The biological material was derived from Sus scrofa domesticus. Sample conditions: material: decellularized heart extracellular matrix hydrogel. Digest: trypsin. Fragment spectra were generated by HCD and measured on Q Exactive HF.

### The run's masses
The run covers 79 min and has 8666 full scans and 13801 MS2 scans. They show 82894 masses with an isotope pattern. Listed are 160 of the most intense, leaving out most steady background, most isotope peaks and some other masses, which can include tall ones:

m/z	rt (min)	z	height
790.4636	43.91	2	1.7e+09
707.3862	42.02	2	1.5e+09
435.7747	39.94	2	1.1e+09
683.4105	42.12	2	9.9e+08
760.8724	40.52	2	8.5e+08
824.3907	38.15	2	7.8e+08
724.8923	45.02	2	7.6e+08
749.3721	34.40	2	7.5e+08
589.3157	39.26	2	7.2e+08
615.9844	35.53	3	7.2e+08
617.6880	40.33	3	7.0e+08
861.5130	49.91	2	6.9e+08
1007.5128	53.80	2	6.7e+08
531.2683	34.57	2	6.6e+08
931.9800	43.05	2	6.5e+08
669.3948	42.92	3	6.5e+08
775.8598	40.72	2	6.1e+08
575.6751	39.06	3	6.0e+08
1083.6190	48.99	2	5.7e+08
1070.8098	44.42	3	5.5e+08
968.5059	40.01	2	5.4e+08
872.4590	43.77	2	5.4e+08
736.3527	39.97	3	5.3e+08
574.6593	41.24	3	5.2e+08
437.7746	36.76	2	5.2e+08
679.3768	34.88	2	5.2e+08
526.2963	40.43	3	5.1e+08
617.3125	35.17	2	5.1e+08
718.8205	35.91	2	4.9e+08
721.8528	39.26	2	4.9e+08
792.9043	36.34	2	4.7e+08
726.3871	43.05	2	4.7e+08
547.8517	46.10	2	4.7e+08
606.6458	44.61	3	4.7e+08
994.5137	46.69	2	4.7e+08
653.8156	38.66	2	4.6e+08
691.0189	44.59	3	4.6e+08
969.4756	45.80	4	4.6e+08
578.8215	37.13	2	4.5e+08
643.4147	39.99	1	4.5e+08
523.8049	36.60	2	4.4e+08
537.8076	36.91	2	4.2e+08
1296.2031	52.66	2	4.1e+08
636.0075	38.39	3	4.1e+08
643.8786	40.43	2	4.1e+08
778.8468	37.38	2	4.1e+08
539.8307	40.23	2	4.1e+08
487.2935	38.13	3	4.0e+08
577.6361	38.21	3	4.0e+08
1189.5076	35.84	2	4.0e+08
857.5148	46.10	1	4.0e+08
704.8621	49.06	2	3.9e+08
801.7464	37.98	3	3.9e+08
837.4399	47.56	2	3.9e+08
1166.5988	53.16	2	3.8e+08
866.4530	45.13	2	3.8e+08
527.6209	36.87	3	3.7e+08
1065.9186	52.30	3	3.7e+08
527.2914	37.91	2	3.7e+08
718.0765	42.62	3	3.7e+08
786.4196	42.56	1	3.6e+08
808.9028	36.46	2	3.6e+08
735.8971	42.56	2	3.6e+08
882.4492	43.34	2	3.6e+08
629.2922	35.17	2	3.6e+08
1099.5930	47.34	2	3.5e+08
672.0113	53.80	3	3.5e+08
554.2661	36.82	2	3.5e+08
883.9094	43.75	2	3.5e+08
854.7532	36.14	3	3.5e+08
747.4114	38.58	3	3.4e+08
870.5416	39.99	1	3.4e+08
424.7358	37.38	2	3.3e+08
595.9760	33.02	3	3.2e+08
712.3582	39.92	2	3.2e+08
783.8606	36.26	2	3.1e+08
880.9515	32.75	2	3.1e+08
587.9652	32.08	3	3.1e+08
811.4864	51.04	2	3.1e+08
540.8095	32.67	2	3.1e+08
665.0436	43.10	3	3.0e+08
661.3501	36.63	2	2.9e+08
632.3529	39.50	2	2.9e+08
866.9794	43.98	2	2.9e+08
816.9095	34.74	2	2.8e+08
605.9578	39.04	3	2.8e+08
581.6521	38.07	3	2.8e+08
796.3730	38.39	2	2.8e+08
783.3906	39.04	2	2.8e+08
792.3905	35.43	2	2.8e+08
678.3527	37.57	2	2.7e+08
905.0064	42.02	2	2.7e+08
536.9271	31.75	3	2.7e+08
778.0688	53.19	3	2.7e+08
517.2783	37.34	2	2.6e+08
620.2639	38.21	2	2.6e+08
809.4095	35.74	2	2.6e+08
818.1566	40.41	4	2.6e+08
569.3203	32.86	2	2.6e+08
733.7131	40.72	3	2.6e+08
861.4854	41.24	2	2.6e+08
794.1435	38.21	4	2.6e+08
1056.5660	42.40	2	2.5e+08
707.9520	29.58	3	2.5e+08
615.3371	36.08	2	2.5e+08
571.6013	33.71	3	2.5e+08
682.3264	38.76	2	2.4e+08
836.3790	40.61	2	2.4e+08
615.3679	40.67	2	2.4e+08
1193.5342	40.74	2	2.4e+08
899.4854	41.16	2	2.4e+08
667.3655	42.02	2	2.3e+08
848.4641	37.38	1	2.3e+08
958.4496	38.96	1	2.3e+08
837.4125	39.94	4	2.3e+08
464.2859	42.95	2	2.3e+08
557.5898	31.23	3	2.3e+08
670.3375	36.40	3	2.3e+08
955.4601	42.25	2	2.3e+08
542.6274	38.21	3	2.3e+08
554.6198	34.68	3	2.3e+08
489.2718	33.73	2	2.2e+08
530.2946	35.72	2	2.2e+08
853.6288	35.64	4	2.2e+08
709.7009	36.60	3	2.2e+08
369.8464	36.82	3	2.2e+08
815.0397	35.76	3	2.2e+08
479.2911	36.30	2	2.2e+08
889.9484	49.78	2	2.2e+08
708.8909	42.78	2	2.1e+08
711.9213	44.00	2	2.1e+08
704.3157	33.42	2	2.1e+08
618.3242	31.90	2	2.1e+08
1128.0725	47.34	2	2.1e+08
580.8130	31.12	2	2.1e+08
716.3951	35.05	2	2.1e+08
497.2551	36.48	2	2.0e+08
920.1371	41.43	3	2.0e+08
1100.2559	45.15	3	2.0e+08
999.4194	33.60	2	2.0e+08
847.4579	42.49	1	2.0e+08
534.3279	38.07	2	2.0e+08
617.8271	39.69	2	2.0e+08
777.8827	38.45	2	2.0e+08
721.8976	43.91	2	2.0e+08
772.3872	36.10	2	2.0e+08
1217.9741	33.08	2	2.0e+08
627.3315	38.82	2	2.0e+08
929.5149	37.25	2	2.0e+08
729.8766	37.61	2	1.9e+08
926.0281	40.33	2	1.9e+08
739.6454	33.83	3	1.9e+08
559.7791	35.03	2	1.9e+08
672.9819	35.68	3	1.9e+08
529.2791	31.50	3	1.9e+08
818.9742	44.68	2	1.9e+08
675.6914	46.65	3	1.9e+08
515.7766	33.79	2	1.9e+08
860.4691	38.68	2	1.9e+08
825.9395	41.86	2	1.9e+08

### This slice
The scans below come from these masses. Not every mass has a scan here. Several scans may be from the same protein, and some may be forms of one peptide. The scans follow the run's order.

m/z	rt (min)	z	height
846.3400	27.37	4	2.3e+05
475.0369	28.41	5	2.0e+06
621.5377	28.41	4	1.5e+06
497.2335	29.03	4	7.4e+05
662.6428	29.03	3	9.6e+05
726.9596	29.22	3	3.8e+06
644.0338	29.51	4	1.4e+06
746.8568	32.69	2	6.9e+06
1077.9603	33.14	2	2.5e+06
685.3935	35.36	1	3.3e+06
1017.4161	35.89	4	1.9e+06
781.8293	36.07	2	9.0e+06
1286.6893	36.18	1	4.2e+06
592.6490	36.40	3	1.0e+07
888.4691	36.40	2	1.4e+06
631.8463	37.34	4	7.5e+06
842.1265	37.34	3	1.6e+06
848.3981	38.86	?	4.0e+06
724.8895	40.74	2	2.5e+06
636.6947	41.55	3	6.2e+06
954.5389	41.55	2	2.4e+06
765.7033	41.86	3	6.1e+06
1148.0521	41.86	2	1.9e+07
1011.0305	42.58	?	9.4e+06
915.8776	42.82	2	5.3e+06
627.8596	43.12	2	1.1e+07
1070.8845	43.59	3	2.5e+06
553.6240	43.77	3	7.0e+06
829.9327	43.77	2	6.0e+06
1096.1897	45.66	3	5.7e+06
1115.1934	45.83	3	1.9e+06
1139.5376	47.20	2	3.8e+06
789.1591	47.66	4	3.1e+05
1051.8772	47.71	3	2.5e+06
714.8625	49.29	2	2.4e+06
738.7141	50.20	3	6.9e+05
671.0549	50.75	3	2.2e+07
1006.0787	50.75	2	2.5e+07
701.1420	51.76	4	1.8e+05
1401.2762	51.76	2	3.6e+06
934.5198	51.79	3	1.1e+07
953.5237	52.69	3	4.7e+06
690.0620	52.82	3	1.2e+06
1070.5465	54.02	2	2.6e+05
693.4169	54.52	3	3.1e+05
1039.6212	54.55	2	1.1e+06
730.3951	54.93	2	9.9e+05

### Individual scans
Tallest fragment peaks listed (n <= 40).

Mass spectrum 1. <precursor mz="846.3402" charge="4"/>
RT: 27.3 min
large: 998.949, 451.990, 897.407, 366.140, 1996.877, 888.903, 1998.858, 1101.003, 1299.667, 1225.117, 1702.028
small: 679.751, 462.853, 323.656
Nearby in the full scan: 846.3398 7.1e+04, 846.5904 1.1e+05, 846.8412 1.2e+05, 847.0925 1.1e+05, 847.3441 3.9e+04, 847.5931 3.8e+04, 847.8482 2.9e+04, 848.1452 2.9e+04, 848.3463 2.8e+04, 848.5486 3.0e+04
Likeliest peptide: no confident match

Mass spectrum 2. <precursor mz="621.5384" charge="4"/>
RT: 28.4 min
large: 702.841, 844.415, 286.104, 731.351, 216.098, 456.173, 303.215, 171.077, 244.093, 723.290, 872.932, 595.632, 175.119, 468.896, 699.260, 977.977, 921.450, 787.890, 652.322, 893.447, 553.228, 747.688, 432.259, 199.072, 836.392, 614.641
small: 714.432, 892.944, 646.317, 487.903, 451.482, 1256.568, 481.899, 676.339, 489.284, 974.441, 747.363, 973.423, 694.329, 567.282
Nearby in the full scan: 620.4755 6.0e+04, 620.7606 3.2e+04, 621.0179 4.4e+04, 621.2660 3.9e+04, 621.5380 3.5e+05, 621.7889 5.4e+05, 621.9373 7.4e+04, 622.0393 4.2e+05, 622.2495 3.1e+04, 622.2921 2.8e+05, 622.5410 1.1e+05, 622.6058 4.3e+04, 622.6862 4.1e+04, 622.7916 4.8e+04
Likeliest peptide: none found

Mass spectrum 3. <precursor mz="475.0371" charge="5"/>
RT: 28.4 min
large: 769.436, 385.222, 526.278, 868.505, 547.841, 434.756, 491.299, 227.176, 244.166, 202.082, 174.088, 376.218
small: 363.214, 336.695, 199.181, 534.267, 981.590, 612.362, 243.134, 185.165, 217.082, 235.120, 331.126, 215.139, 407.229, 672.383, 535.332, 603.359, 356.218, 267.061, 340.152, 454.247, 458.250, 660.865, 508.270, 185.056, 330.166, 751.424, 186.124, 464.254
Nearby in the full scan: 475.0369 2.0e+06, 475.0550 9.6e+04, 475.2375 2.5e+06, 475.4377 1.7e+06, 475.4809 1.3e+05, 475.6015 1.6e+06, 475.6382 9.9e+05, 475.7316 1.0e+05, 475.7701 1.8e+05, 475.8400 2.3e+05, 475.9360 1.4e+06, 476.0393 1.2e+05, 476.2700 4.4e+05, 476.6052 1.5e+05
Likeliest peptide: no peptide assigned
Several fragments fit a peptide of similar m/z: NSEIIVPHKYPK, charge 3, m/z 475.60; its peaks: b2 202.082, y2 244.166, b3 331.126, y3 407.229, y5 672.383, y6 769.436, y7 868.505, y8 981.590

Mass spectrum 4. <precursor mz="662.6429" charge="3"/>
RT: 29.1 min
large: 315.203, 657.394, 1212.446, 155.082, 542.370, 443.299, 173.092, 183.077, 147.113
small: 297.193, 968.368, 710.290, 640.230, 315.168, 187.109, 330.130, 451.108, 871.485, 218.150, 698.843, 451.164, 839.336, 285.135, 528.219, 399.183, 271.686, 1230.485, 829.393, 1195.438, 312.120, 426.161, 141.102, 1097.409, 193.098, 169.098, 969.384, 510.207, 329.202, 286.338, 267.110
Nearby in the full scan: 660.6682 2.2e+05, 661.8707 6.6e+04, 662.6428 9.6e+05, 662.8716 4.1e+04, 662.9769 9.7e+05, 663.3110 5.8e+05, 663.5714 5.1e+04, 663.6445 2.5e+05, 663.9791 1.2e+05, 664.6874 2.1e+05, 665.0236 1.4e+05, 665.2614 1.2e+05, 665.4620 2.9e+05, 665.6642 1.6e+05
Likeliest peptide: EAENFHEEEDVDVKPAK
Conf.: 99%
Not ruled out: none found
Source protein: Nexilin (NEXN, A0A4X1UPZ9)
Assigned peaks:
141.102 → PA-CO internal
147.113 → y1
169.098 → PA internal
173.092 → a2
183.077 → b2-H2O
218.150 → y2
267.110 → HE internal
271.686 → y5++
285.135 → FH internal
297.193 → y3-H2O
312.120 → b3-H2O
315.203 → y3
329.202 → y6++
330.130 → b3
426.161 → b4-H2O
443.299 → y4
528.219 → ENFH internal
542.370 → y5
657.394 → y6
710.290 → b6-H2O
839.336 → b7-H2O
871.485 → y8
968.368 → b8-H2O
1097.409 → b9-H2O
1212.446 → b10-H2O

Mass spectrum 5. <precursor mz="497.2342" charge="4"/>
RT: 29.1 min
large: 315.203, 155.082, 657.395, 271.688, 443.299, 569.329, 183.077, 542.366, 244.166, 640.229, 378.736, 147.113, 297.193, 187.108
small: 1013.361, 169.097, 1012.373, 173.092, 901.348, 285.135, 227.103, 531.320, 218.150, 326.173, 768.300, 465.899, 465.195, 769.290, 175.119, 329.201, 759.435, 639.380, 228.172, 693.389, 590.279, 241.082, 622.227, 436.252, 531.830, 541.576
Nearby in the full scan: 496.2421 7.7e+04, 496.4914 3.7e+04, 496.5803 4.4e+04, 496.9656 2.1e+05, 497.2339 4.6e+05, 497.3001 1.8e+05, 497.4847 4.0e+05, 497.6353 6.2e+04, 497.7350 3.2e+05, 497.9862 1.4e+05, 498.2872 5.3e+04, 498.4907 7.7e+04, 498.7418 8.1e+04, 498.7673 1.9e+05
The same neutral mass as scan 4, in a different charge state and at about the same time. The peaks in common include that scan's y1, y2, y3, y4, y5, y5++, y6 and y6++.
Likeliest peptide: EAENFHEEEDVDVKPAK
Conf.: 99%
Not ruled out: none found
Source protein: Nexilin (NEXN, A0A4X1UPZ9)
Assigned peaks:
147.113 → y1
169.097 → PA internal
173.092 → a2
183.077 → b2-H2O
218.150 → y2
228.172 → VK internal
271.688 → y5++
285.135 → FH internal
297.193 → y3-H2O
315.203 → y3
329.201 → y6++
378.736 → y7++
436.252 → y8++
443.299 → y4
465.899 → y12+++
542.366 → y5
639.380 → y6-H2O
657.395 → y6

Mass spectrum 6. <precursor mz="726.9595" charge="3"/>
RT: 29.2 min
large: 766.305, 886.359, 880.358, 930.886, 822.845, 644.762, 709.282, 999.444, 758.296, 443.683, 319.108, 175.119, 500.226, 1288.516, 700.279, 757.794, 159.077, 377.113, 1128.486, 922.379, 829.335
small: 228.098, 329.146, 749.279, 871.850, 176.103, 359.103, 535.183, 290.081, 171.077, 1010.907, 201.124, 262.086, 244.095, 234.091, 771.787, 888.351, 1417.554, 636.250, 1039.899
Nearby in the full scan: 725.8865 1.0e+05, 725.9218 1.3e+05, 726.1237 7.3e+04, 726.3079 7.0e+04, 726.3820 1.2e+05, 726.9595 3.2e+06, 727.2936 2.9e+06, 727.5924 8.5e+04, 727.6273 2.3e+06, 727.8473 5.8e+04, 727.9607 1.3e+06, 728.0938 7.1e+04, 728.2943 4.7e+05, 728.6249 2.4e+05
Likeliest peptide: unidentified

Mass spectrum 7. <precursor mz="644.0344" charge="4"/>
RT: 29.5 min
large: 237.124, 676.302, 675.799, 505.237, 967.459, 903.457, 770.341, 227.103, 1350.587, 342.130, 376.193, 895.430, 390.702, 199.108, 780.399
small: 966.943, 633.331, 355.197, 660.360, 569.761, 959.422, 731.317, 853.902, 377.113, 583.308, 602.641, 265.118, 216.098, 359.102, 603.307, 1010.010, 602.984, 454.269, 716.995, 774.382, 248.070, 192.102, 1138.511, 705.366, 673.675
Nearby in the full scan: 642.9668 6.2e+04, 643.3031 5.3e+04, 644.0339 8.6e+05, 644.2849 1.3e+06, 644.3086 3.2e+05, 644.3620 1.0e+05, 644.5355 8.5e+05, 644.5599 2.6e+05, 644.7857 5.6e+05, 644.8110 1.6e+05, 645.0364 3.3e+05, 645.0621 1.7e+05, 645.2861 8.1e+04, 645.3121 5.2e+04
Likeliest peptide: TYC[Carbamidomethyl]SEPEKVEPDNEDFKESNR
Conf.: 99%
Not ruled out: none found
Source protein: Ceruloplasmin (CP, A0A8D1C964)
Assigned peaks:
199.108 → EP-CO internal
227.103 → EP internal
237.124 → a2
248.070 → C[Carbamidomethyl]S internal
265.118 → b2
342.130 → EPD internal
355.197 → PEK internal
359.102 → C[Carbamidomethyl]SE-H2O internal
376.193 → y3
377.113 → C[Carbamidomethyl]SE internal
390.702 → y6++
454.269 → PEKV internal
505.237 → y4
569.761 → y9++
583.308 → PEKVE internal
633.331 → y5
675.799 → y11++
676.302 → y11++ iso1
716.995 → y18+++
731.317 → y12-H2O++
770.341 → y19+++
780.399 → y6
853.902 → y14++
895.430 → y7
966.943 → y16++
1138.511 → y9
1350.587 → y11

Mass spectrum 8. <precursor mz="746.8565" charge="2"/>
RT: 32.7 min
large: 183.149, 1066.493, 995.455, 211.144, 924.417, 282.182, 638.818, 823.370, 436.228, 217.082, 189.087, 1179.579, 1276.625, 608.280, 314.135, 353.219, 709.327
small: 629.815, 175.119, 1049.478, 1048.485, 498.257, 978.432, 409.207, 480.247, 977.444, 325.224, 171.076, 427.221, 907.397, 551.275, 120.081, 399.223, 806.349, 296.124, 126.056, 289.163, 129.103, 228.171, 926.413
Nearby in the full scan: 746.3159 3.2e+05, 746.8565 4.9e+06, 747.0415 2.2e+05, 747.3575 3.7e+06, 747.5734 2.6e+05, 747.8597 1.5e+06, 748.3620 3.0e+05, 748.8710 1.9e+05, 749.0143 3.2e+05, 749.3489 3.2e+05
Likeliest peptide: SEPLAATNTGDFNR
Conf.: 99%
Not ruled out: none found
Source protein: Thrombospondin-4 (THBS4, A0A8D1EN72)
Assigned peaks:
120.081 → imm(F)
175.119 → y1
183.149 → PL-CO internal
189.087 → a2
211.144 → PL internal
217.082 → b2
282.182 → PLA internal
289.163 → y2
296.124 → b3-H2O
314.135 → b3
353.219 → PLAA internal
399.223 → a4
409.207 → b4-H2O
427.221 → b4
436.228 → y3
480.247 → b5-H2O
498.257 → b5
608.280 → y5
629.815 → y12-H2O++
638.818 → y12++
709.327 → y6
806.349 → y7-NH3
823.370 → y7
907.397 → y8-NH3
924.417 → y8
977.444 → y9-H2O
978.432 → y9-NH3
995.455 → y9
1048.485 → y10-H2O
1066.493 → y10
1179.579 → y11
1276.625 → y12

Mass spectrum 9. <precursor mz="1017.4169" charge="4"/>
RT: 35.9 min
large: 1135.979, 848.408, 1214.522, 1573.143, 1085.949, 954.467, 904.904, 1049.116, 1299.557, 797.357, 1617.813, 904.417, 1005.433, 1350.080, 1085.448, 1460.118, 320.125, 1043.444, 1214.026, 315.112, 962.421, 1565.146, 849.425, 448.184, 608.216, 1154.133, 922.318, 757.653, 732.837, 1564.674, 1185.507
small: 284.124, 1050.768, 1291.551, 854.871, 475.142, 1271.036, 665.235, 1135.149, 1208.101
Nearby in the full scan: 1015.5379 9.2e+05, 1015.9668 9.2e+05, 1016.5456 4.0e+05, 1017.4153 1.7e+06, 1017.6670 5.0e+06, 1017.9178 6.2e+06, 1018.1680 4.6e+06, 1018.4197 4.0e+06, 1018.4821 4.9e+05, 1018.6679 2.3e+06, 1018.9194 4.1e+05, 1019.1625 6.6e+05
Likeliest peptide: DGFQC[Carbamidomethyl]GPC[Carbamidomethyl]PEGYTGNGVTC[Carbamidomethyl]SDVDEC[Carbamidomethyl]RYHPC[Carbamidomethyl]YPGVR
Conf.: 99%
Not ruled out: none found
Source protein: Thrombospondin-4 (THBS4, A0A8D1EN72)
Assigned peaks:
284.124 → PEG internal
315.112 → C[Carbamidomethyl]GP internal
320.125 → b3
448.184 → b4
475.142 → C[Carbamidomethyl]GPC[Carbamidomethyl] internal
608.216 → b5
665.235 → b6
732.837 → y11++
757.653 → y18+++
797.357 → y12++
848.408 → y7
854.871 → y13++
904.417 → y14++
922.318 → b8
1005.433 → y16++
1049.116 → y27+++
1085.448 → y17++
1085.949 → y17++ iso1
1135.979 → y18++
1185.507 → y19++
1214.026 → y20++
1214.522 → y20++ iso1
1271.036 → y21++
1299.557 → y22++
1350.080 → y23++
1460.118 → y25++
1564.674 → y27-NH3++

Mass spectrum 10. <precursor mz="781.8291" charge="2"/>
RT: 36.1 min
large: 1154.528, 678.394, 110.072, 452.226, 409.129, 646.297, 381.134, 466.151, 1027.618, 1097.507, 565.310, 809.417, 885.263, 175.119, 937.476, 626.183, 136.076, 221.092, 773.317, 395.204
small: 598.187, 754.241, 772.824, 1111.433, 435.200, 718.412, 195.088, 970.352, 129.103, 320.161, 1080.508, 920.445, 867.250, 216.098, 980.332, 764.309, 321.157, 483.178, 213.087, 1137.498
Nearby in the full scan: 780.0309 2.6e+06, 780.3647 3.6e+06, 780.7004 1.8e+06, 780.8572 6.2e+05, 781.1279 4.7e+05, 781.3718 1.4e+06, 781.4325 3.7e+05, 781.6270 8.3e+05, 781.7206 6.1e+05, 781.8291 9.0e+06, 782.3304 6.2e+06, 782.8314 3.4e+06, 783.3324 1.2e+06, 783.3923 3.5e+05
Likeliest peptide: no confident match

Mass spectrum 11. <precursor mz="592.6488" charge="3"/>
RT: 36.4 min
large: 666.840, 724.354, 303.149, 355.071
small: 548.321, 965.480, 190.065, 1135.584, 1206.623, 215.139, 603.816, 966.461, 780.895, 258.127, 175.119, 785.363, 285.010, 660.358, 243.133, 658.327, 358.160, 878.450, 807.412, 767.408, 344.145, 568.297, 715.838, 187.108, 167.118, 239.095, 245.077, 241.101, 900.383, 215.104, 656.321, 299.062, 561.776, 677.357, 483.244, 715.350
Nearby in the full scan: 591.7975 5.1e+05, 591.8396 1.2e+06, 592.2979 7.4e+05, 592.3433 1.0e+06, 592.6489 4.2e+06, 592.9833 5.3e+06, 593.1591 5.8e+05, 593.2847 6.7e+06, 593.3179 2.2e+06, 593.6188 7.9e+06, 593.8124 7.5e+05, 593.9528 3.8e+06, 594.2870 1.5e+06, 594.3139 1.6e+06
Likeliest peptide: IEDVIAGLSANKENFR
Conf.: 99%
Not ruled out: none found
Source protein: Pleckstrin homology domain-containing family A member 7 (PLEKHA7, A0A8D1ETR1)
Assigned peaks:
175.119 → y1
215.139 → a2
243.133 → b2
344.145 → EDV internal
358.160 → b3
483.244 → y8++
568.297 → y10++
603.816 → y11++
660.358 → y12++
767.408 → y14++
807.412 → y6
878.450 → y7
965.480 → y8
1135.584 → y10
1206.623 → y11

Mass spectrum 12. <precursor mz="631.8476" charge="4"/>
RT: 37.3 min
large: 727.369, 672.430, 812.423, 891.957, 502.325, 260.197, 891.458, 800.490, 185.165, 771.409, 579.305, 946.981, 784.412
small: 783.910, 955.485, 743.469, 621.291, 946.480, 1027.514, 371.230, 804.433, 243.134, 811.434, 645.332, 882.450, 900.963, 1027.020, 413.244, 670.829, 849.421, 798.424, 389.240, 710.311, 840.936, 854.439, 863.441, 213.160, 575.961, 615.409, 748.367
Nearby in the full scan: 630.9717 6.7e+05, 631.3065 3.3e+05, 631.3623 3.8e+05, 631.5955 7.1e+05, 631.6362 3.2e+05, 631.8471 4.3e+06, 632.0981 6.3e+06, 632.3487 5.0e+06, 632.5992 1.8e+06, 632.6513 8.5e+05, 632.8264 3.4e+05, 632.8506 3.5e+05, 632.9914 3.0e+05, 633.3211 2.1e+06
Likeliest peptide: IVSRPEELREEDIGTGAGLLEIK
Conf.: 99%
Not ruled out: none found
Source protein: T-complex protein 1 subunit gamma (CCT3, A0A8D1CRG2)
Assigned peaks:
185.165 → a2
213.160 → b2
243.134 → EL internal
260.197 → y2
371.230 → y3-H2O
389.240 → y3
413.244 → GLLE internal
502.325 → y4
615.409 → y5
672.430 → y6
727.369 → b12++
743.469 → y7
771.409 → y21+++
783.910 → b13++
784.412 → b13++ iso1
800.490 → y8
804.433 → y22+++
811.434 → b7
812.423 → b14++
854.439 → b15-NH3++
882.450 → b16-H2O++
891.458 → b16++
891.957 → b16++ iso1
946.480 → b18-H2O++
946.981 → b18-NH3++
955.485 → b18++

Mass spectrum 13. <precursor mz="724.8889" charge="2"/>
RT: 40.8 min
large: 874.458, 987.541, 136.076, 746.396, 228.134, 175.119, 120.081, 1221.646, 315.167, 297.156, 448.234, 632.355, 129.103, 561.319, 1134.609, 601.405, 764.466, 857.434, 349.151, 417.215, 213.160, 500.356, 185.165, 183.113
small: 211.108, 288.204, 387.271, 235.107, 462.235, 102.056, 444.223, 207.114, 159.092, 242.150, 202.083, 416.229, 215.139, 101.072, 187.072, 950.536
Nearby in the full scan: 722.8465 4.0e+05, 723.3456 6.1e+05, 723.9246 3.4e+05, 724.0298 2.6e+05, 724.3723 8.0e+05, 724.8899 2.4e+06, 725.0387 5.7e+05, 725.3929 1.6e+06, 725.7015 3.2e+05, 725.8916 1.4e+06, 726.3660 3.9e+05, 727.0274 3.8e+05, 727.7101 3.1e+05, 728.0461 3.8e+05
Likeliest peptide: INSFIQNAIC[Carbamidomethyl]LR
Conf.: 99%
Not ruled out: none found
Source protein: C-type lectin domain-containing protein (LOC110255185, I3LEF9)
Assigned peaks:
101.072 → imm(Q)
120.081 → imm(F)
175.119 → y1
202.083 → NS internal
207.114 → SF-CO internal
211.108 → b2-NH3
228.134 → b2
235.107 → SF internal
242.150 → IQ internal
288.204 → y2
297.156 → b3-H2O
315.167 → b3
349.151 → NSF internal
444.223 → b4-H2O
448.234 → y3
462.235 → b4
561.319 → y4
632.355 → y5
746.396 → y6
857.434 → y7-NH3
874.458 → y7
987.541 → y8
1134.609 → y9
1221.646 → y10

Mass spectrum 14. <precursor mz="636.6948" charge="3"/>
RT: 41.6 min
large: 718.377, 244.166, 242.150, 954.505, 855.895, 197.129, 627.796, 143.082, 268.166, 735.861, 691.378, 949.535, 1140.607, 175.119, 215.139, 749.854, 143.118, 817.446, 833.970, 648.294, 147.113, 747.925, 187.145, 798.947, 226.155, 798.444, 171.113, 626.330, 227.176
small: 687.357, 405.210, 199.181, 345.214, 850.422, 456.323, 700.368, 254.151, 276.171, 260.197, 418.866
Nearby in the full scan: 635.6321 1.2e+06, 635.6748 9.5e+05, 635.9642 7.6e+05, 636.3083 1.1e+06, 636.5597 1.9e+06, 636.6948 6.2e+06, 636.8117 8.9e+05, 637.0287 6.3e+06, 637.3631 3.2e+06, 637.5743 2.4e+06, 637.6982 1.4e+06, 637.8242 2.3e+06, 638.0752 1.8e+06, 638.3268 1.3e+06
Likeliest peptide: AAVATLLQSVHVPEFTPK
Conf.: 99%
Not ruled out: none found
Source protein: Ubiquitin-like modifier-activating enzyme 1 (UBA1, A0A0B8RZ10)
Assigned peaks:
143.082 → b2
143.118 → AV-CO internal
147.113 → y1
171.113 → AV internal
187.145 → TL-CO internal
197.129 → VP internal
199.181 → LL-CO internal
215.139 → TL internal
226.155 → y2-H2O
227.176 → LL internal
242.150 → b3
244.166 → y2
345.214 → y3
691.378 → y12++
700.368 → y6-H2O
718.377 → y6
747.925 → y13++
798.444 → y14++
798.947 → y14++ iso1
817.446 → y7
833.970 → y15++
954.505 → y8
1140.607 → y10

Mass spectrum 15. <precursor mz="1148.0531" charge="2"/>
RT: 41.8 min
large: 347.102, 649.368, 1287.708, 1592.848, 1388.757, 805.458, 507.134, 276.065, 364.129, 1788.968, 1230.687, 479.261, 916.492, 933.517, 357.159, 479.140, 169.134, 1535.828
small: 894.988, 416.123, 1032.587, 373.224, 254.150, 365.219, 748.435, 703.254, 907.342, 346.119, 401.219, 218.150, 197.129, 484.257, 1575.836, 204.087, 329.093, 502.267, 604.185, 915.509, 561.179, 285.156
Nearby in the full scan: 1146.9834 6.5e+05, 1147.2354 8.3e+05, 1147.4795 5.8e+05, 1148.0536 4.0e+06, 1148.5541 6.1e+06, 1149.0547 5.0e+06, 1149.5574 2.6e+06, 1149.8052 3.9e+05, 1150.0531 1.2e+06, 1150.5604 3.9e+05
Likeliest peptide: C[Carbamidomethyl]DAC[Carbamidomethyl]PVGFTGPTVQGVGINFAK
Conf.: 99%
Not ruled out: none found
Source protein: Thrombospondin-4 (THBS4, A0A8D1EN72)
Assigned peaks:
169.134 → PV-CO internal
197.129 → PV internal
218.150 → y2
254.150 → PVG internal
276.065 → b2
285.156 → VQG internal
329.093 → b3-H2O
347.102 → b3
357.159 → C[Carbamidomethyl]PV internal
365.219 → y3
401.219 → PVGF internal
479.140 → a4
479.261 → y4
502.267 → PVGFT internal
507.134 → b4
604.185 → b5
649.368 → y6
703.254 → b6
748.435 → y7
805.458 → y8
894.988 → y18++
907.342 → b8
916.492 → y9-NH3
933.517 → y9
1032.587 → y10
1230.687 → y12
1287.708 → y13
1388.757 → y14
1535.828 → y15
1592.848 → y16
1788.968 → y18

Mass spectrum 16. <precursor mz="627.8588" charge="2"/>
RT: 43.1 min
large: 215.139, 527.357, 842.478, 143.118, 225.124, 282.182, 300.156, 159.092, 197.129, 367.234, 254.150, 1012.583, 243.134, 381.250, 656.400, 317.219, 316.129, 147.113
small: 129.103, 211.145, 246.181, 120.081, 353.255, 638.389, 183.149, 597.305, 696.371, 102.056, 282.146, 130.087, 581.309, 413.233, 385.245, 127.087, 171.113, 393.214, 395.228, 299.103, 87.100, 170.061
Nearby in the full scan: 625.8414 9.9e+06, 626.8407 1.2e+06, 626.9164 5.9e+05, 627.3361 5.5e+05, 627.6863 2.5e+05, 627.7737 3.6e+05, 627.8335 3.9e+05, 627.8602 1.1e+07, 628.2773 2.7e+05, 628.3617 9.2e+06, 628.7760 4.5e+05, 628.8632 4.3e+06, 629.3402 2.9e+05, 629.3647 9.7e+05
Likeliest peptide: ELGIWEPLAVK
Conf.: 99%
Not ruled out: none found
Source protein: T-complex protein 1 subunit gamma (CCT3, A0A8D1CRG2)
Assigned peaks:
102.056 → a1
129.103 → y1-H2O
130.087 → y1-NH3
143.118 → LG-CO internal
147.113 → y1
159.092 → imm(W)
171.113 → LG internal
183.149 → PL-CO internal
211.145 → PL internal
215.139 → a2
225.124 → b2-H2O
243.134 → b2
246.181 → y2
282.146 → b3-H2O
282.182 → PLA internal
300.156 → b3
316.129 → WE internal
317.219 → y3
381.250 → PLAV internal
395.228 → b4-H2O
527.357 → y5
581.309 → b5-H2O
638.389 → y6-H2O
656.400 → y6
842.478 → y7
1012.583 → y9

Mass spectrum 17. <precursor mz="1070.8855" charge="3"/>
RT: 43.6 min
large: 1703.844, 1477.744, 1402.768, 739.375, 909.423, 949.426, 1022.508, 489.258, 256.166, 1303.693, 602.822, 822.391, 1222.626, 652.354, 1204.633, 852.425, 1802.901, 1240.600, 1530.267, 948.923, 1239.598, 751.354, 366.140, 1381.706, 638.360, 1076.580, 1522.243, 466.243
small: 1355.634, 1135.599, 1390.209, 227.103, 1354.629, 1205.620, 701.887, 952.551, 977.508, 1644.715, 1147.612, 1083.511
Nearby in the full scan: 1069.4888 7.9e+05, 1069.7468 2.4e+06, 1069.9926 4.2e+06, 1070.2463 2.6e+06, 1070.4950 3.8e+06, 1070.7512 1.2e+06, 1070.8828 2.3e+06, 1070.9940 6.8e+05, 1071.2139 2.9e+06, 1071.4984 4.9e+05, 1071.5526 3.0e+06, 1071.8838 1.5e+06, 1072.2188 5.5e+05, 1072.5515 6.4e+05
Likeliest peptide: AALAGGTTMIIDH[Carbamidomethyl]VVPEPGTSLLSAFDQWR
Conf.: 25%
Not ruled out: AALAGGTTM[Carbamidomethyl]IIDHVVPEPGTSLLSAFDQWR - 10%
The doubt is over which residue is modified.
Source protein: Dihydropyrimidinase-related protein 2 (DPYSL2, F1RJT3), if the peptide is right
Assigned peaks (best match):
227.103 → PE internal
256.166 → b3
489.258 → y3
739.375 → y13++
751.354 → y5
822.391 → y6
852.425 → y15++
909.423 → y7
1022.508 → y8
1135.599 → y9
1222.626 → y10
1477.744 → y13
1703.844 → y15
1802.901 → y16

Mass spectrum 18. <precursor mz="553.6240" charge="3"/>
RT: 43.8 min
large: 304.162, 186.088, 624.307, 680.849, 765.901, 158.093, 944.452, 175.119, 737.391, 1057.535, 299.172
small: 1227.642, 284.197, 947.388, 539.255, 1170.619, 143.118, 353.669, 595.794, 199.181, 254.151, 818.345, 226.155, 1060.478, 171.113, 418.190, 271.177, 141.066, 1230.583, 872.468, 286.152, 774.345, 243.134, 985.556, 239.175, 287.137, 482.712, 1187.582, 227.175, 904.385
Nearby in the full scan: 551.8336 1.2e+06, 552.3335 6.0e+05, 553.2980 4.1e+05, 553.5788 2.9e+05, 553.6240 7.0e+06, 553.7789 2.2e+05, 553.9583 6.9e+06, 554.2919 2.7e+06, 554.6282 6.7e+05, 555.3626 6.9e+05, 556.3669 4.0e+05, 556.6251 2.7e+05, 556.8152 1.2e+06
Likeliest peptide: QVALRSC[Carbamidomethyl]NQSRPSR
Conf.: 90%
Not ruled out: none found
Source protein: Endogenous retrovirus group K member 25 Pol (A0A287A0G8)
Assigned peaks:
143.118 → VA-CO internal
158.093 → y1-NH3
171.113 → VA internal
175.119 → y1
271.177 → a3
284.197 → VAL internal
299.172 → b3
624.307 → y10++
680.849 → y11++
765.901 → y13++
1230.583 → y10-NH3

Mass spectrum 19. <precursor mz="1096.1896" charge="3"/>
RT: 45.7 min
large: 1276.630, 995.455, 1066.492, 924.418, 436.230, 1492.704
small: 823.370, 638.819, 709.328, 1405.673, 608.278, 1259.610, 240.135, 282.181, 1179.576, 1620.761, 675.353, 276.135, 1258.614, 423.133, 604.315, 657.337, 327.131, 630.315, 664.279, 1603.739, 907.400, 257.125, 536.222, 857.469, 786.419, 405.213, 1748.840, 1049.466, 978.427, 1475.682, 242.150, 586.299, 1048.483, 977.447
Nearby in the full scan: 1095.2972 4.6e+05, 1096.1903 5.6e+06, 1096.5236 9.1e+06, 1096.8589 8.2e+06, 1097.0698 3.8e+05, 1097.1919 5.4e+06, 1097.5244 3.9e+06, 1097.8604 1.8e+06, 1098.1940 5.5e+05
Compared with scan 8, the neutral mass is about 1793.85 Da heavier. Shared peaks include that scan's y6, y7, y8, y9, y10, y11, y12 and y12++.
Likeliest peptide: GSLFQAASLQDC[Carbamidomethyl]FLQQSEPLAATNTGDFNR
Conf.: 99%
Not ruled out: none found
Source protein: Thrombospondin-4 (THBS4, A0A8D1EN72)
Assigned peaks:
240.135 → b3-H2O
242.150 → LQ internal
257.125 → QQ internal
276.135 → y4++
282.181 → PLA internal
405.213 → b4
423.133 → DC[Carbamidomethyl]F internal
436.230 → y3
536.222 → DC[Carbamidomethyl]FL internal
586.299 → b6-H2O
604.315 → b6
608.278 → y5
638.819 → y12++
657.337 → b7-H2O
675.353 → b7
709.328 → y6
823.370 → y7
907.400 → y8-NH3
924.418 → y8
977.447 → y9-H2O
978.427 → y9-NH3
995.455 → y9
1048.483 → y10-H2O
1049.466 → y10-NH3
1066.492 → y10
1179.576 → y11
1258.614 → y12-H2O
1259.610 → y12-NH3
1276.630 → y12
1405.673 → y13
1475.682 → y14-NH3
1492.704 → y14
1603.739 → y15-NH3
1620.761 → y15

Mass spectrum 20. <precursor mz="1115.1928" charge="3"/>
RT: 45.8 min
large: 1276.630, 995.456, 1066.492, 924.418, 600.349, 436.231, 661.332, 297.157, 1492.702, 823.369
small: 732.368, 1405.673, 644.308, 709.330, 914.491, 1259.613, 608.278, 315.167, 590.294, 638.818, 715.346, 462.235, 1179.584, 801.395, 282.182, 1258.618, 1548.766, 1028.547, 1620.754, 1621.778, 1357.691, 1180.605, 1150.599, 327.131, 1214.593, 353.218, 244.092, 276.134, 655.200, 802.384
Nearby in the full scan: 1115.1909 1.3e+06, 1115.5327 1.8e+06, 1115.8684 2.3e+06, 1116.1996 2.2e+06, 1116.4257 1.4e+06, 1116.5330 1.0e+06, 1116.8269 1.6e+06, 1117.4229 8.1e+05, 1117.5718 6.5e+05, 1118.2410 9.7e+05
Against scan 19, the neutral mass is about 57.01 Da heavier. The peaks in common include that scan's y9, y10, y11, y12, y12++, y13, y14 and y15. Moved by the same mass: that scan's b4 to 462.235, b6 to 661.332, b7 to 732.368.
Likeliest peptide: [Carbamidomethyl]-GSLFQAASLQDC[Carbamidomethyl]FLQQSEPLAATNTGDFNR
Conf.: 65%
Not ruled out: none found
Source protein: Thrombospondin-4 (THBS4, A0A8D1EN72), if the peptide is right
Assigned peaks:
244.092 → QD internal
276.134 → y4++
282.182 → PLA internal
297.157 → b3-H2O
315.167 → b3
353.218 → PLAA internal
436.231 → y3
462.235 → b4
590.294 → b5
608.278 → y5
638.818 → y12++
644.308 → b6-NH3
661.332 → b6
709.330 → y6
715.346 → b7-NH3
732.368 → b7
801.395 → b8-H2O
823.369 → y7
924.418 → y8
995.456 → y9
1066.492 → y10
1179.584 → y11
1258.618 → y12-H2O
1259.613 → y12-NH3
1276.630 → y12
1405.673 → y13
1492.702 → y14
1620.754 → y15

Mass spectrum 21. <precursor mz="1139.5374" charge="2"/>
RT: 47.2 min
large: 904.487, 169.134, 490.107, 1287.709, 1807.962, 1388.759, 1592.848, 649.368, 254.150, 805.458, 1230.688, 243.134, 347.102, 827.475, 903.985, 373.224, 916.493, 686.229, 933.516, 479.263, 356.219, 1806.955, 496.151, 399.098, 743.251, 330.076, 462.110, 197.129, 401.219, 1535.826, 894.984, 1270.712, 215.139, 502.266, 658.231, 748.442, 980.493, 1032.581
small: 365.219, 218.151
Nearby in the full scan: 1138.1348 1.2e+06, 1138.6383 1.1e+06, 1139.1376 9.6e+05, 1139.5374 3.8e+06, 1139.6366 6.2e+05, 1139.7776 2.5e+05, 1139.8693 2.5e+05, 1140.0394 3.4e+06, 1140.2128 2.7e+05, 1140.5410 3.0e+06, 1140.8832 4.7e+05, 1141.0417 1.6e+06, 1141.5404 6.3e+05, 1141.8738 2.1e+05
Likeliest peptide: unidentified

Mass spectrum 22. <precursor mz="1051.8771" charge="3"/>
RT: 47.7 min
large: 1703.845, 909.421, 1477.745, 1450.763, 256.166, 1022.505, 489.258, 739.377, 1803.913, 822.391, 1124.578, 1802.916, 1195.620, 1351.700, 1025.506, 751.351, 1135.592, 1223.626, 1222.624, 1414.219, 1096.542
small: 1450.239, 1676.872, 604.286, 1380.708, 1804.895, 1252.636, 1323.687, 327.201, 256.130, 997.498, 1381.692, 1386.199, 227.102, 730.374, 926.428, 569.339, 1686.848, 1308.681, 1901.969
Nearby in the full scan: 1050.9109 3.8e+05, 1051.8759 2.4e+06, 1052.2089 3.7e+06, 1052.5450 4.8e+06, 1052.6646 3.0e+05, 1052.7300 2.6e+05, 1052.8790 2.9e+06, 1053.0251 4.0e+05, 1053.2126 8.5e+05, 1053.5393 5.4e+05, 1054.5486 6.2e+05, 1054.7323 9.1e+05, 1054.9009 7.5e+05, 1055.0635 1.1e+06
Likeliest peptide: AALAGGTTMIIDHVVPEPGTSLLSAFDQWR
Conf.: 99%
Not ruled out: none found
Source protein: Dihydropyrimidinase-related protein 2 (DPYSL2, F1RJT3)
Assigned peaks:
227.102 → PE internal
256.130 → PGT internal
256.166 → b3
327.201 → b4
489.258 → y3
604.286 → y4
730.374 → y13-H2O++
739.377 → y13++
751.351 → y5
822.391 → y6
909.421 → y7
1022.505 → y8
1135.592 → y9
1222.624 → y10
1223.626 → y10 iso1
1252.636 → b13
1323.687 → y11
1351.700 → b14
1380.708 → y12
1414.219 → y26++
1450.763 → b15
1477.745 → y13
1676.872 → b17
1703.845 → y15
1802.916 → y16
1803.913 → y16 iso1
1901.969 → y17

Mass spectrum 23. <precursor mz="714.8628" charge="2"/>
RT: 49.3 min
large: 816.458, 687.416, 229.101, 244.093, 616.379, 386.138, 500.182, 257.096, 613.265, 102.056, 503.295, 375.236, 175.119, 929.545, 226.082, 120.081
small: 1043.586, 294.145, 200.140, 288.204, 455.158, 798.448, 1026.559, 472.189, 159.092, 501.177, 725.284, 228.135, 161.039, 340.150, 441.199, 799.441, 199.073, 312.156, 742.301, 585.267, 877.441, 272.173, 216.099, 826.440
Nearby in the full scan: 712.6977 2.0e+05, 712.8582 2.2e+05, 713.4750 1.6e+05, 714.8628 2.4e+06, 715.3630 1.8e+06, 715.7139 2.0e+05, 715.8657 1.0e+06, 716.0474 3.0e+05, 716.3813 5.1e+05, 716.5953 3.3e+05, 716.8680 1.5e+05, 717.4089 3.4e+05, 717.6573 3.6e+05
Likeliest peptide: C[Pyro-carbamidomethyl]IENLEALQSLR
Conf.: 75%
Not ruled out: none found
Source protein: Protein phosphatase 1 regulatory subunit 7 (A0A8D1WKB8), if the peptide is right
Assigned peaks:
102.056 → imm(E)
175.119 → y1
200.140 → NL-CO internal
216.099 → QS internal
226.082 → EN-H2O internal
228.135 → NL internal
229.101 → a2
244.093 → EN internal
257.096 → b2
288.204 → y2
375.236 → y3
386.138 → b3
472.189 → a4
500.182 → b4
503.295 → y4
585.267 → a5
613.265 → b5
616.379 → y5
687.416 → y6
725.284 → b6-NH3
798.448 → y7-H2O
816.458 → y7
929.545 → y8
1026.559 → y9-NH3
1043.586 → y9

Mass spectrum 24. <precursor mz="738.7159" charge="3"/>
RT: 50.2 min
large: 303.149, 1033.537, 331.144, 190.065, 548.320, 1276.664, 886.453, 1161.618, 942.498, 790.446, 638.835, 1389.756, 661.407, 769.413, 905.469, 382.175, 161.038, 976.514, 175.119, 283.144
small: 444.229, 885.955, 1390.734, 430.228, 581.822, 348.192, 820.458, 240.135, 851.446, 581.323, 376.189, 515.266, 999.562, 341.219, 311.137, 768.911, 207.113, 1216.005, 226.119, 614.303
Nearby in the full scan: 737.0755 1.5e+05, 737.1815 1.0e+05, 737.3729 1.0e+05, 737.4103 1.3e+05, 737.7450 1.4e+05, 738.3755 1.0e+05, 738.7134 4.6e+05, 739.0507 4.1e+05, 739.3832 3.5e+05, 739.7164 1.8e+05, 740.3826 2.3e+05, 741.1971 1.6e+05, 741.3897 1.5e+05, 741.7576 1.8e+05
Likeliest peptide: [Carbamidomethyl]-C[Carbamidomethyl]LLAYFLDKGADELPYLR
Conf.: 65%
Not ruled out: none found
Source protein: 6-phosphofructo-2-kinase/fructose-2,6-bisphosphatase 2 (PFKFB2, A0A8D2BN36), if the peptide is right
Assigned peaks:
175.119 → y1
190.065 → a1
283.144 → YF-CO internal
303.149 → a2
311.137 → YF internal
331.144 → b2
348.192 → LAY internal
376.189 → FLD internal
382.175 → AYF internal
444.229 → b3
515.266 → b4
548.320 → y4
581.323 → y10++
581.822 → y10++ iso1
638.835 → y11++
661.407 → y5
768.911 → y13++
769.413 → y13++ iso1
790.446 → y6
885.955 → y15++
905.469 → y7
942.498 → y16++
976.514 → y8
1033.537 → y9
1161.618 → y10
1276.664 → y11
1389.756 → y12

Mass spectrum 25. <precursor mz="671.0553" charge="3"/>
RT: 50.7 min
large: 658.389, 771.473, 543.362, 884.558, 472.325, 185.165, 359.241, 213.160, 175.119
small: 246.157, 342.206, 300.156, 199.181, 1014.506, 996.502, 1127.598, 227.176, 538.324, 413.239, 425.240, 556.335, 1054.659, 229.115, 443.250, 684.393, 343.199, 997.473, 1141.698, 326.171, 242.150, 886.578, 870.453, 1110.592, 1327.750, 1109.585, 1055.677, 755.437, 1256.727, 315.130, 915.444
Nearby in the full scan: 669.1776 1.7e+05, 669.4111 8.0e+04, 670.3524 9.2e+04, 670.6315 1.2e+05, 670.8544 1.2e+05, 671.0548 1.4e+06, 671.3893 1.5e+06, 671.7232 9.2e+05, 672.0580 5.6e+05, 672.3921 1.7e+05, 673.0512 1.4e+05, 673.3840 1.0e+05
Likeliest peptide: LVETLQADSGLLLDALLAR
Conf.: 99%
Not ruled out: none found
Source protein: Nucleolar protein 3 (A0A8D1D7A9)
Assigned peaks:
175.119 → y1
185.165 → a2
199.181 → LL-CO internal
213.160 → b2
227.176 → LL internal
242.150 → LQ internal
246.157 → y2
300.156 → LDA internal
315.130 → QAD internal
342.206 → b3
343.199 → TLQ internal
359.241 → y3
413.239 → LLDA internal
425.240 → b4-H2O
443.250 → b4
472.325 → y4
538.324 → b5-H2O
543.362 → y5
556.335 → b5
658.389 → y6
684.393 → b6
755.437 → b7
771.473 → y7
870.453 → b8
884.558 → y8
996.502 → b10-H2O
1014.506 → b10
1054.659 → y10
1109.585 → b11-H2O
1110.592 → b11-H2O iso1
1127.598 → b11
1141.698 → y11
1256.727 → y12
1327.750 → y13

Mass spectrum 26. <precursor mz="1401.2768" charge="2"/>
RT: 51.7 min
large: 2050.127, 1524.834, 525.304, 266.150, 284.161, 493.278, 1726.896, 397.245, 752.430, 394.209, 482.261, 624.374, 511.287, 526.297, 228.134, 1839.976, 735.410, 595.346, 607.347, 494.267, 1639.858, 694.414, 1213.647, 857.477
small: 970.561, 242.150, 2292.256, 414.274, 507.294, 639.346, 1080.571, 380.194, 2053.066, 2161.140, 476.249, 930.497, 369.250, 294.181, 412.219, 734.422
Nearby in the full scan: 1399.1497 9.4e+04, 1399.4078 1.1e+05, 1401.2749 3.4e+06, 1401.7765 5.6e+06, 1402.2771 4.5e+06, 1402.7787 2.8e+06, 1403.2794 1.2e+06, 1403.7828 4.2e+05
Likeliest peptide: LNPSVLQPILSDPTLNELYVISTFK
Conf.: 99%
Not ruled out: none found
Source protein: Thrombospondin-4 (THBS4, A0A8D1EN72)
Assigned peaks:
228.134 → b2
242.150 → LQ internal
266.150 → PSV-H2O internal
284.161 → PSV internal
294.181 → y2
394.209 → b4-H2O
397.245 → PSVL internal
412.219 → b4
482.261 → y4
493.278 → b5-H2O
511.287 → b5
525.304 → PSVLQ internal
595.346 → y5
607.347 → b6-NH3
624.374 → b6
694.414 → y6
734.422 → b7-H2O
735.410 → b7-NH3
752.430 → b7
857.477 → y7
970.561 → y8
1213.647 → y10
1524.834 → y13
1639.858 → y14
1726.896 → y15
1839.976 → y16
2050.127 → y18
2161.140 → y19-NH3

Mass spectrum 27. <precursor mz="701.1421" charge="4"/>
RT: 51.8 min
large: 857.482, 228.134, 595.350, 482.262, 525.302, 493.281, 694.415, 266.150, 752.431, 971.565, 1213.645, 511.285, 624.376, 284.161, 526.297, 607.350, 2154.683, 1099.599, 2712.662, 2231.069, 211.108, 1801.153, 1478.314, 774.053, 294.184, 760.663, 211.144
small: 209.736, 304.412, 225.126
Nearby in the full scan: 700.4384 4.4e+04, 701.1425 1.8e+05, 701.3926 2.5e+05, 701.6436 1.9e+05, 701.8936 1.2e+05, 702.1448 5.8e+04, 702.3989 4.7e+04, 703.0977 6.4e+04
Same neutral mass as scan 26, in a different charge state and at about the same time. Recurring here: that scan's b6, b7, y2, y4, y5, y6, y7 and y10.
Likeliest peptide: LNPSVLQPILSDPTLNELYVISTFK
Conf.: 90%
Not ruled out: none found
Source protein: Thrombospondin-4 (THBS4, A0A8D1EN72)
Assigned peaks:
211.108 → b2-NH3
211.144 → PI internal
228.134 → b2
266.150 → PSV-H2O internal
284.161 → PSV internal
294.184 → y2
482.262 → y4
493.281 → b5-H2O
511.285 → b5
525.302 → PSVLQ internal
595.350 → y5
607.350 → b6-NH3
624.376 → b6
694.415 → y6
752.431 → b7
857.482 → y7
1099.599 → y9
1213.645 → y10

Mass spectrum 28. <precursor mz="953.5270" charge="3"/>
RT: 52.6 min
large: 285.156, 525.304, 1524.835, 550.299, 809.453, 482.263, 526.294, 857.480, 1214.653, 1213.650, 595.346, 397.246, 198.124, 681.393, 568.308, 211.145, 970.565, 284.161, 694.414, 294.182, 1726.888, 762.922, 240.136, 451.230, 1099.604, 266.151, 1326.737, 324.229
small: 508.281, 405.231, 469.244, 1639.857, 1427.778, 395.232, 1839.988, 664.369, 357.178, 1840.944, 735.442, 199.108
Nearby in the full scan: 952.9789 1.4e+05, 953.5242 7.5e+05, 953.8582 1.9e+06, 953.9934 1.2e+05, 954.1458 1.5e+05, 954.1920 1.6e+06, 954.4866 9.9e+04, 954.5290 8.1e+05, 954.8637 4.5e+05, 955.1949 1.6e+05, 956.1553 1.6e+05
Relative to scan 27, the neutral mass is about 57.02 Da heavier. Recurring here: scan 27's y2, y4, y5, y6, y7, y9 and y10. Shifted by that mass: scan 27's b2 to 285.156, b5 to 568.308, b6 to 681.393, b7 to 809.453.
Likeliest peptide: [Carbamidomethyl]-LNPSVLQPILSDPTLNELYVISTFK
Conf.: 65%
Not ruled out: none found
Source protein: Thrombospondin-4 (THBS4, A0A8D1EN72), if the peptide is right
Assigned peaks:
199.108 → PT internal
211.145 → PI internal
266.151 → PSV-H2O internal
284.161 → PSV internal
285.156 → b2
294.182 → y2
324.229 → PIL internal
357.178 → LNE internal
395.232 → y3
397.246 → PSVL internal
451.230 → b4-H2O
469.244 → b4
482.263 → y4
525.304 → PSVLQ internal
550.299 → y9++
568.308 → b5
595.346 → y5
664.369 → b6-NH3
681.393 → b6
694.414 → y6
762.922 → y13++
809.453 → b7
857.480 → y7
970.565 → y8
1099.604 → y9
1213.650 → y10
1214.653 → y10 iso1
1326.737 → y11
1427.778 → y12
1524.835 → y13
1639.857 → y14
1726.888 → y15
1839.988 → y16

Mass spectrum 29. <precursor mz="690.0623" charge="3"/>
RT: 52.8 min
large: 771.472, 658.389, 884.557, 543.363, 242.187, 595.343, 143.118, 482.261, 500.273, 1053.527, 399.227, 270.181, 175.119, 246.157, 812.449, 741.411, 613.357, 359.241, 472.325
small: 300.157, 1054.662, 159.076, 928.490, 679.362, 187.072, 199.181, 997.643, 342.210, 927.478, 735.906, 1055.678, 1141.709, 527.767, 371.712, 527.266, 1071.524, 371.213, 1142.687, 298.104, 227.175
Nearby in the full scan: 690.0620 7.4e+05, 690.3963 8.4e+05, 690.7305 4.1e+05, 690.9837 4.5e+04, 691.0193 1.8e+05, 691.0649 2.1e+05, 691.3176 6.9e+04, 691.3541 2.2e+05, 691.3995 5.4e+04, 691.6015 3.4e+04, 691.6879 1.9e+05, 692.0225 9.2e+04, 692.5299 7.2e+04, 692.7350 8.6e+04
Against scan 25, this peptide measures about 57.02 Da heavier. Recurring here: that scan's y2, y3, y4, y5, y6, y7, y8 and y10. Moved by the same mass: that scan's b2 to 270.181, b3 to 399.227, b4 to 500.273, b5 to 613.357, b6 to 741.411.
Likeliest peptide: [Carbamidomethyl]-LVETLQADSGLLLDALLAR
Conf.: 75%
Not ruled out: none found
Source protein: Nucleolar protein 3 (A0A8D1D7A9), if the peptide is right
Assigned peaks:
143.118 → a1
159.076 → AD-CO internal
175.119 → y1
187.072 → AD internal
199.181 → LL-CO internal
227.175 → LL internal
242.187 → a2
246.157 → y2
270.181 → b2
300.157 → LDA internal
342.210 → y3-NH3
359.241 → y3
399.227 → b3
472.325 → y4
482.261 → b4-H2O
500.273 → b4
543.363 → y5
595.343 → b5-H2O
613.357 → b5
658.389 → y6
741.411 → b6
771.472 → y7
812.449 → b7
884.557 → y8
927.478 → b8
997.643 → y9
1053.527 → b10-H2O
1054.662 → y10
1071.524 → b10

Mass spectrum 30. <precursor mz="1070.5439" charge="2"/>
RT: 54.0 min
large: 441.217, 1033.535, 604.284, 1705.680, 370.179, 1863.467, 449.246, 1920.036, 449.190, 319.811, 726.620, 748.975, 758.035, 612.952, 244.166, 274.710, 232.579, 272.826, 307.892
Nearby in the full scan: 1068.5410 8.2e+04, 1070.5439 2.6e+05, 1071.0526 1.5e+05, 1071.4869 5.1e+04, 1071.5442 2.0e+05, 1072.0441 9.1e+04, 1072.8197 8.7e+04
Likeliest peptide: C[Pyro-carbamidomethyl]LLAYFLDKGADELPYLR
Conf.: 40%
Not ruled out: none found
Source protein: 6-phosphofructo-2-kinase/fructose-2,6-bisphosphatase 2 (PFKFB2, A0A8D2BN36), if the peptide is right
Assigned peaks:
370.179 → b3
441.217 → b4
604.284 → b5
1033.535 → y9

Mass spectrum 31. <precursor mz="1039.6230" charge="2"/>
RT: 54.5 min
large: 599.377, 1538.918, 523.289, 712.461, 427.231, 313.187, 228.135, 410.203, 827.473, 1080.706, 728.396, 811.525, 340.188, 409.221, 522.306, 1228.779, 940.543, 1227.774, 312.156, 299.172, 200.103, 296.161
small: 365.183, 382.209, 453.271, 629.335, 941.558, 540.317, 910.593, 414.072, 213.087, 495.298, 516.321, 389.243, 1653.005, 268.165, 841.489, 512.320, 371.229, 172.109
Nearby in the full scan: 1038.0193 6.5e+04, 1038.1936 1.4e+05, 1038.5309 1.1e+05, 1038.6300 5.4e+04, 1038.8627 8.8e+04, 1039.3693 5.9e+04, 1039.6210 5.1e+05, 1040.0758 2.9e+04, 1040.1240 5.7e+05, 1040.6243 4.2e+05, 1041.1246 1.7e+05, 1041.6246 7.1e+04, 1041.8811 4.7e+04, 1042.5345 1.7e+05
Likeliest peptide: QALNLPDVFGLVVLPLELK
Conf.: 99%
Not ruled out: none found
Source protein: F-box only protein 7 (A0A8D1QSV4)
Assigned peaks:
172.109 → a2
200.103 → b2
213.087 → PD internal
228.135 → LN internal
296.161 → b3-NH3
299.172 → ALN internal
312.156 → PDV internal
313.187 → b3
340.188 → PLE internal
371.229 → y3-H2O
389.243 → y3
409.221 → b4-H2O
410.203 → b4-NH3
427.231 → b4
453.271 → LPLE internal
512.320 → a5
522.306 → b5-H2O
523.289 → b5-NH3
540.317 → b5
599.377 → y5
629.335 → PDVFGL internal
712.461 → y6
811.525 → y7
910.593 → y8
1080.706 → y10
1227.774 → y11
1228.779 → y11 iso1
1538.918 → y14

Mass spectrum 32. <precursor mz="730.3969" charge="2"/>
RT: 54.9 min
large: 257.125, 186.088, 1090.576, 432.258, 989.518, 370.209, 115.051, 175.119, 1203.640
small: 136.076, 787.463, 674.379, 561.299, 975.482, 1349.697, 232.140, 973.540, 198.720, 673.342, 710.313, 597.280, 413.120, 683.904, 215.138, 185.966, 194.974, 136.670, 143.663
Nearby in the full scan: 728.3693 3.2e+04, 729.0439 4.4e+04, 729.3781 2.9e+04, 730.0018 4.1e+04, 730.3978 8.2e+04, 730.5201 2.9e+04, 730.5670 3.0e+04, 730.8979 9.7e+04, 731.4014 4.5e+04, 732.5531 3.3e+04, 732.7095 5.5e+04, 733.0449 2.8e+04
Likeliest peptide: unknown

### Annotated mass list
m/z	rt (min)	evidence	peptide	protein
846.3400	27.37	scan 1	unassigned	-
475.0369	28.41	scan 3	unassigned	-
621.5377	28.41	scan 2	unassigned	-
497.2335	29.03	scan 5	EAENFHEEEDVDVKPAK	NEXN
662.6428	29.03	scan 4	EAENFHEEEDVDVKPAK	NEXN
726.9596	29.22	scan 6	unassigned	-
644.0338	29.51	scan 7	TYC[Carbamidomethyl]SEPEKVEPDNEDFKESNR	Ceruloplasmin (A0A8D1C964)
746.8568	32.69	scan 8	SEPLAATNTGDFNR	THBS4
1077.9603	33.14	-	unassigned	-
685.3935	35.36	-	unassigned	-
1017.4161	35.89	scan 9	DGFQC[Carbamidomethyl]GPC[Carbamidomethyl]PEGYTGNGVTC[Carbamidomethyl]SDVDEC[Carbamidomethyl]RYHPC[Carbamidomethyl]YPGVR	THBS4
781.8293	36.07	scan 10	unassigned	-
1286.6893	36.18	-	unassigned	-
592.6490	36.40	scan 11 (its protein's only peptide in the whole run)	IEDVIAGLSANKENFR	PLEKHA7 (rests on one peptide)
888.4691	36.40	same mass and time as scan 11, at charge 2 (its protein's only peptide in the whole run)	IEDVIAGLSANKENFR	PLEKHA7 (rests on one peptide)
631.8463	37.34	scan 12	IVSRPEELREEDIGTGAGLLEIK	CCT3
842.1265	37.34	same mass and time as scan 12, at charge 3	IVSRPEELREEDIGTGAGLLEIK	CCT3
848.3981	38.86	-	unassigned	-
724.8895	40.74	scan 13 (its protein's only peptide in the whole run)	INSFIQNAIC[Carbamidomethyl]LR	C-type lectin domain-containing protein (I3LEF9) (rests on one peptide)
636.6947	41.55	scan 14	AAVATLLQSVHVPEFTPK	UBA1
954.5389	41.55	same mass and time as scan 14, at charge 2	AAVATLLQSVHVPEFTPK	UBA1
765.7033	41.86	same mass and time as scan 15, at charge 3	C[Carbamidomethyl]DAC[Carbamidomethyl]PVGFTGPTVQGVGINFAK	THBS4
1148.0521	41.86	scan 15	C[Carbamidomethyl]DAC[Carbamidomethyl]PVGFTGPTVQGVGINFAK	THBS4
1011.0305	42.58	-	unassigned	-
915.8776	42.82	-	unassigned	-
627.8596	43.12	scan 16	ELGIWEPLAVK	CCT3
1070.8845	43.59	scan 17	AALAGGTTMIIDH[Carbamidomethyl]VVPEPGTSLLSAFDQWR (only a guess)	DPYSL2, if the peptide is right
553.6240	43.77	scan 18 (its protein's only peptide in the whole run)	QVALRSC[Carbamidomethyl]NQSRPSR	Endogenous retrovirus group K member 25 Pol (A0A287A0G8) (rests on one peptide)
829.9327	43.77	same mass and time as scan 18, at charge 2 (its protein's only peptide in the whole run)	QVALRSC[Carbamidomethyl]NQSRPSR	Endogenous retrovirus group K member 25 Pol (A0A287A0G8) (rests on one peptide)
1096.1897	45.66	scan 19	GSLFQAASLQDC[Carbamidomethyl]FLQQSEPLAATNTGDFNR	THBS4
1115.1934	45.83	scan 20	[Carbamidomethyl]-GSLFQAASLQDC[Carbamidomethyl]FLQQSEPLAATNTGDFNR (uncertain)	THBS4, if the peptide is right
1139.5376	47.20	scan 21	unassigned	-
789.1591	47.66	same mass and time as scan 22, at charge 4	AALAGGTTMIIDHVVPEPGTSLLSAFDQWR	DPYSL2
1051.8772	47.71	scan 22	AALAGGTTMIIDHVVPEPGTSLLSAFDQWR	DPYSL2
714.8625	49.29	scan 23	C[Pyro-carbamidomethyl]IENLEALQSLR (uncertain)	Protein phosphatase 1 regulatory subunit 7 (A0A8D1WKB8), if the peptide is right
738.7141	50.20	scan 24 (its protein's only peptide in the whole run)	[Carbamidomethyl]-C[Carbamidomethyl]LLAYFLDKGADELPYLR (uncertain)	PFKFB2, if the peptide is right (rests on one peptide)
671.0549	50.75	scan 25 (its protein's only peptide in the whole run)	LVETLQADSGLLLDALLAR	Nucleolar protein 3 (A0A8D1D7A9) (rests on one peptide)
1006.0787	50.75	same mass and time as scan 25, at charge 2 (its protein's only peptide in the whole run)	LVETLQADSGLLLDALLAR	Nucleolar protein 3 (A0A8D1D7A9) (rests on one peptide)
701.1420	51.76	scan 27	LNPSVLQPILSDPTLNELYVISTFK	THBS4
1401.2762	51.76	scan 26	LNPSVLQPILSDPTLNELYVISTFK	THBS4
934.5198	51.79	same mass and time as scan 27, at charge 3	LNPSVLQPILSDPTLNELYVISTFK	THBS4
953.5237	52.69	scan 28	[Carbamidomethyl]-LNPSVLQPILSDPTLNELYVISTFK (uncertain)	THBS4, if the peptide is right
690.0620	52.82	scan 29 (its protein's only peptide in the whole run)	[Carbamidomethyl]-LVETLQADSGLLLDALLAR (uncertain)	Nucleolar protein 3 (A0A8D1D7A9), if the peptide is right (rests on one peptide)
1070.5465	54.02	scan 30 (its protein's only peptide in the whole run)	C[Pyro-carbamidomethyl]LLAYFLDKGADELPYLR (only a guess)	PFKFB2, if the peptide is right (rests on one peptide)
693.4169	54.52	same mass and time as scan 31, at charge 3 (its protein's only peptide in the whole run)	QALNLPDVFGLVVLPLELK	F-box only protein 7 (A0A8D1QSV4) (rests on one peptide)
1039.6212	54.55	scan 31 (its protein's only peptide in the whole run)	QALNLPDVFGLVVLPLELK	F-box only protein 7 (A0A8D1QSV4) (rests on one peptide)
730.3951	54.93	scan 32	unassigned	-

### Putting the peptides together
- Scans 8, 9, 15, 19, 26 and 27: 5 peptides of Thrombospondin-4 (THBS4, A0A8D1EN72). These scans cover residues 63-87, 214-243, 328-362 and 372-393 of its 976 residues. Scans 20 and 28 may belong here too.
- Scans 12 and 16: 2 peptides of T-complex protein 1 subunit gamma (CCT3, A0A8D1CRG2). These scans cover residues 372-394 and 533-543 of its 586 residues.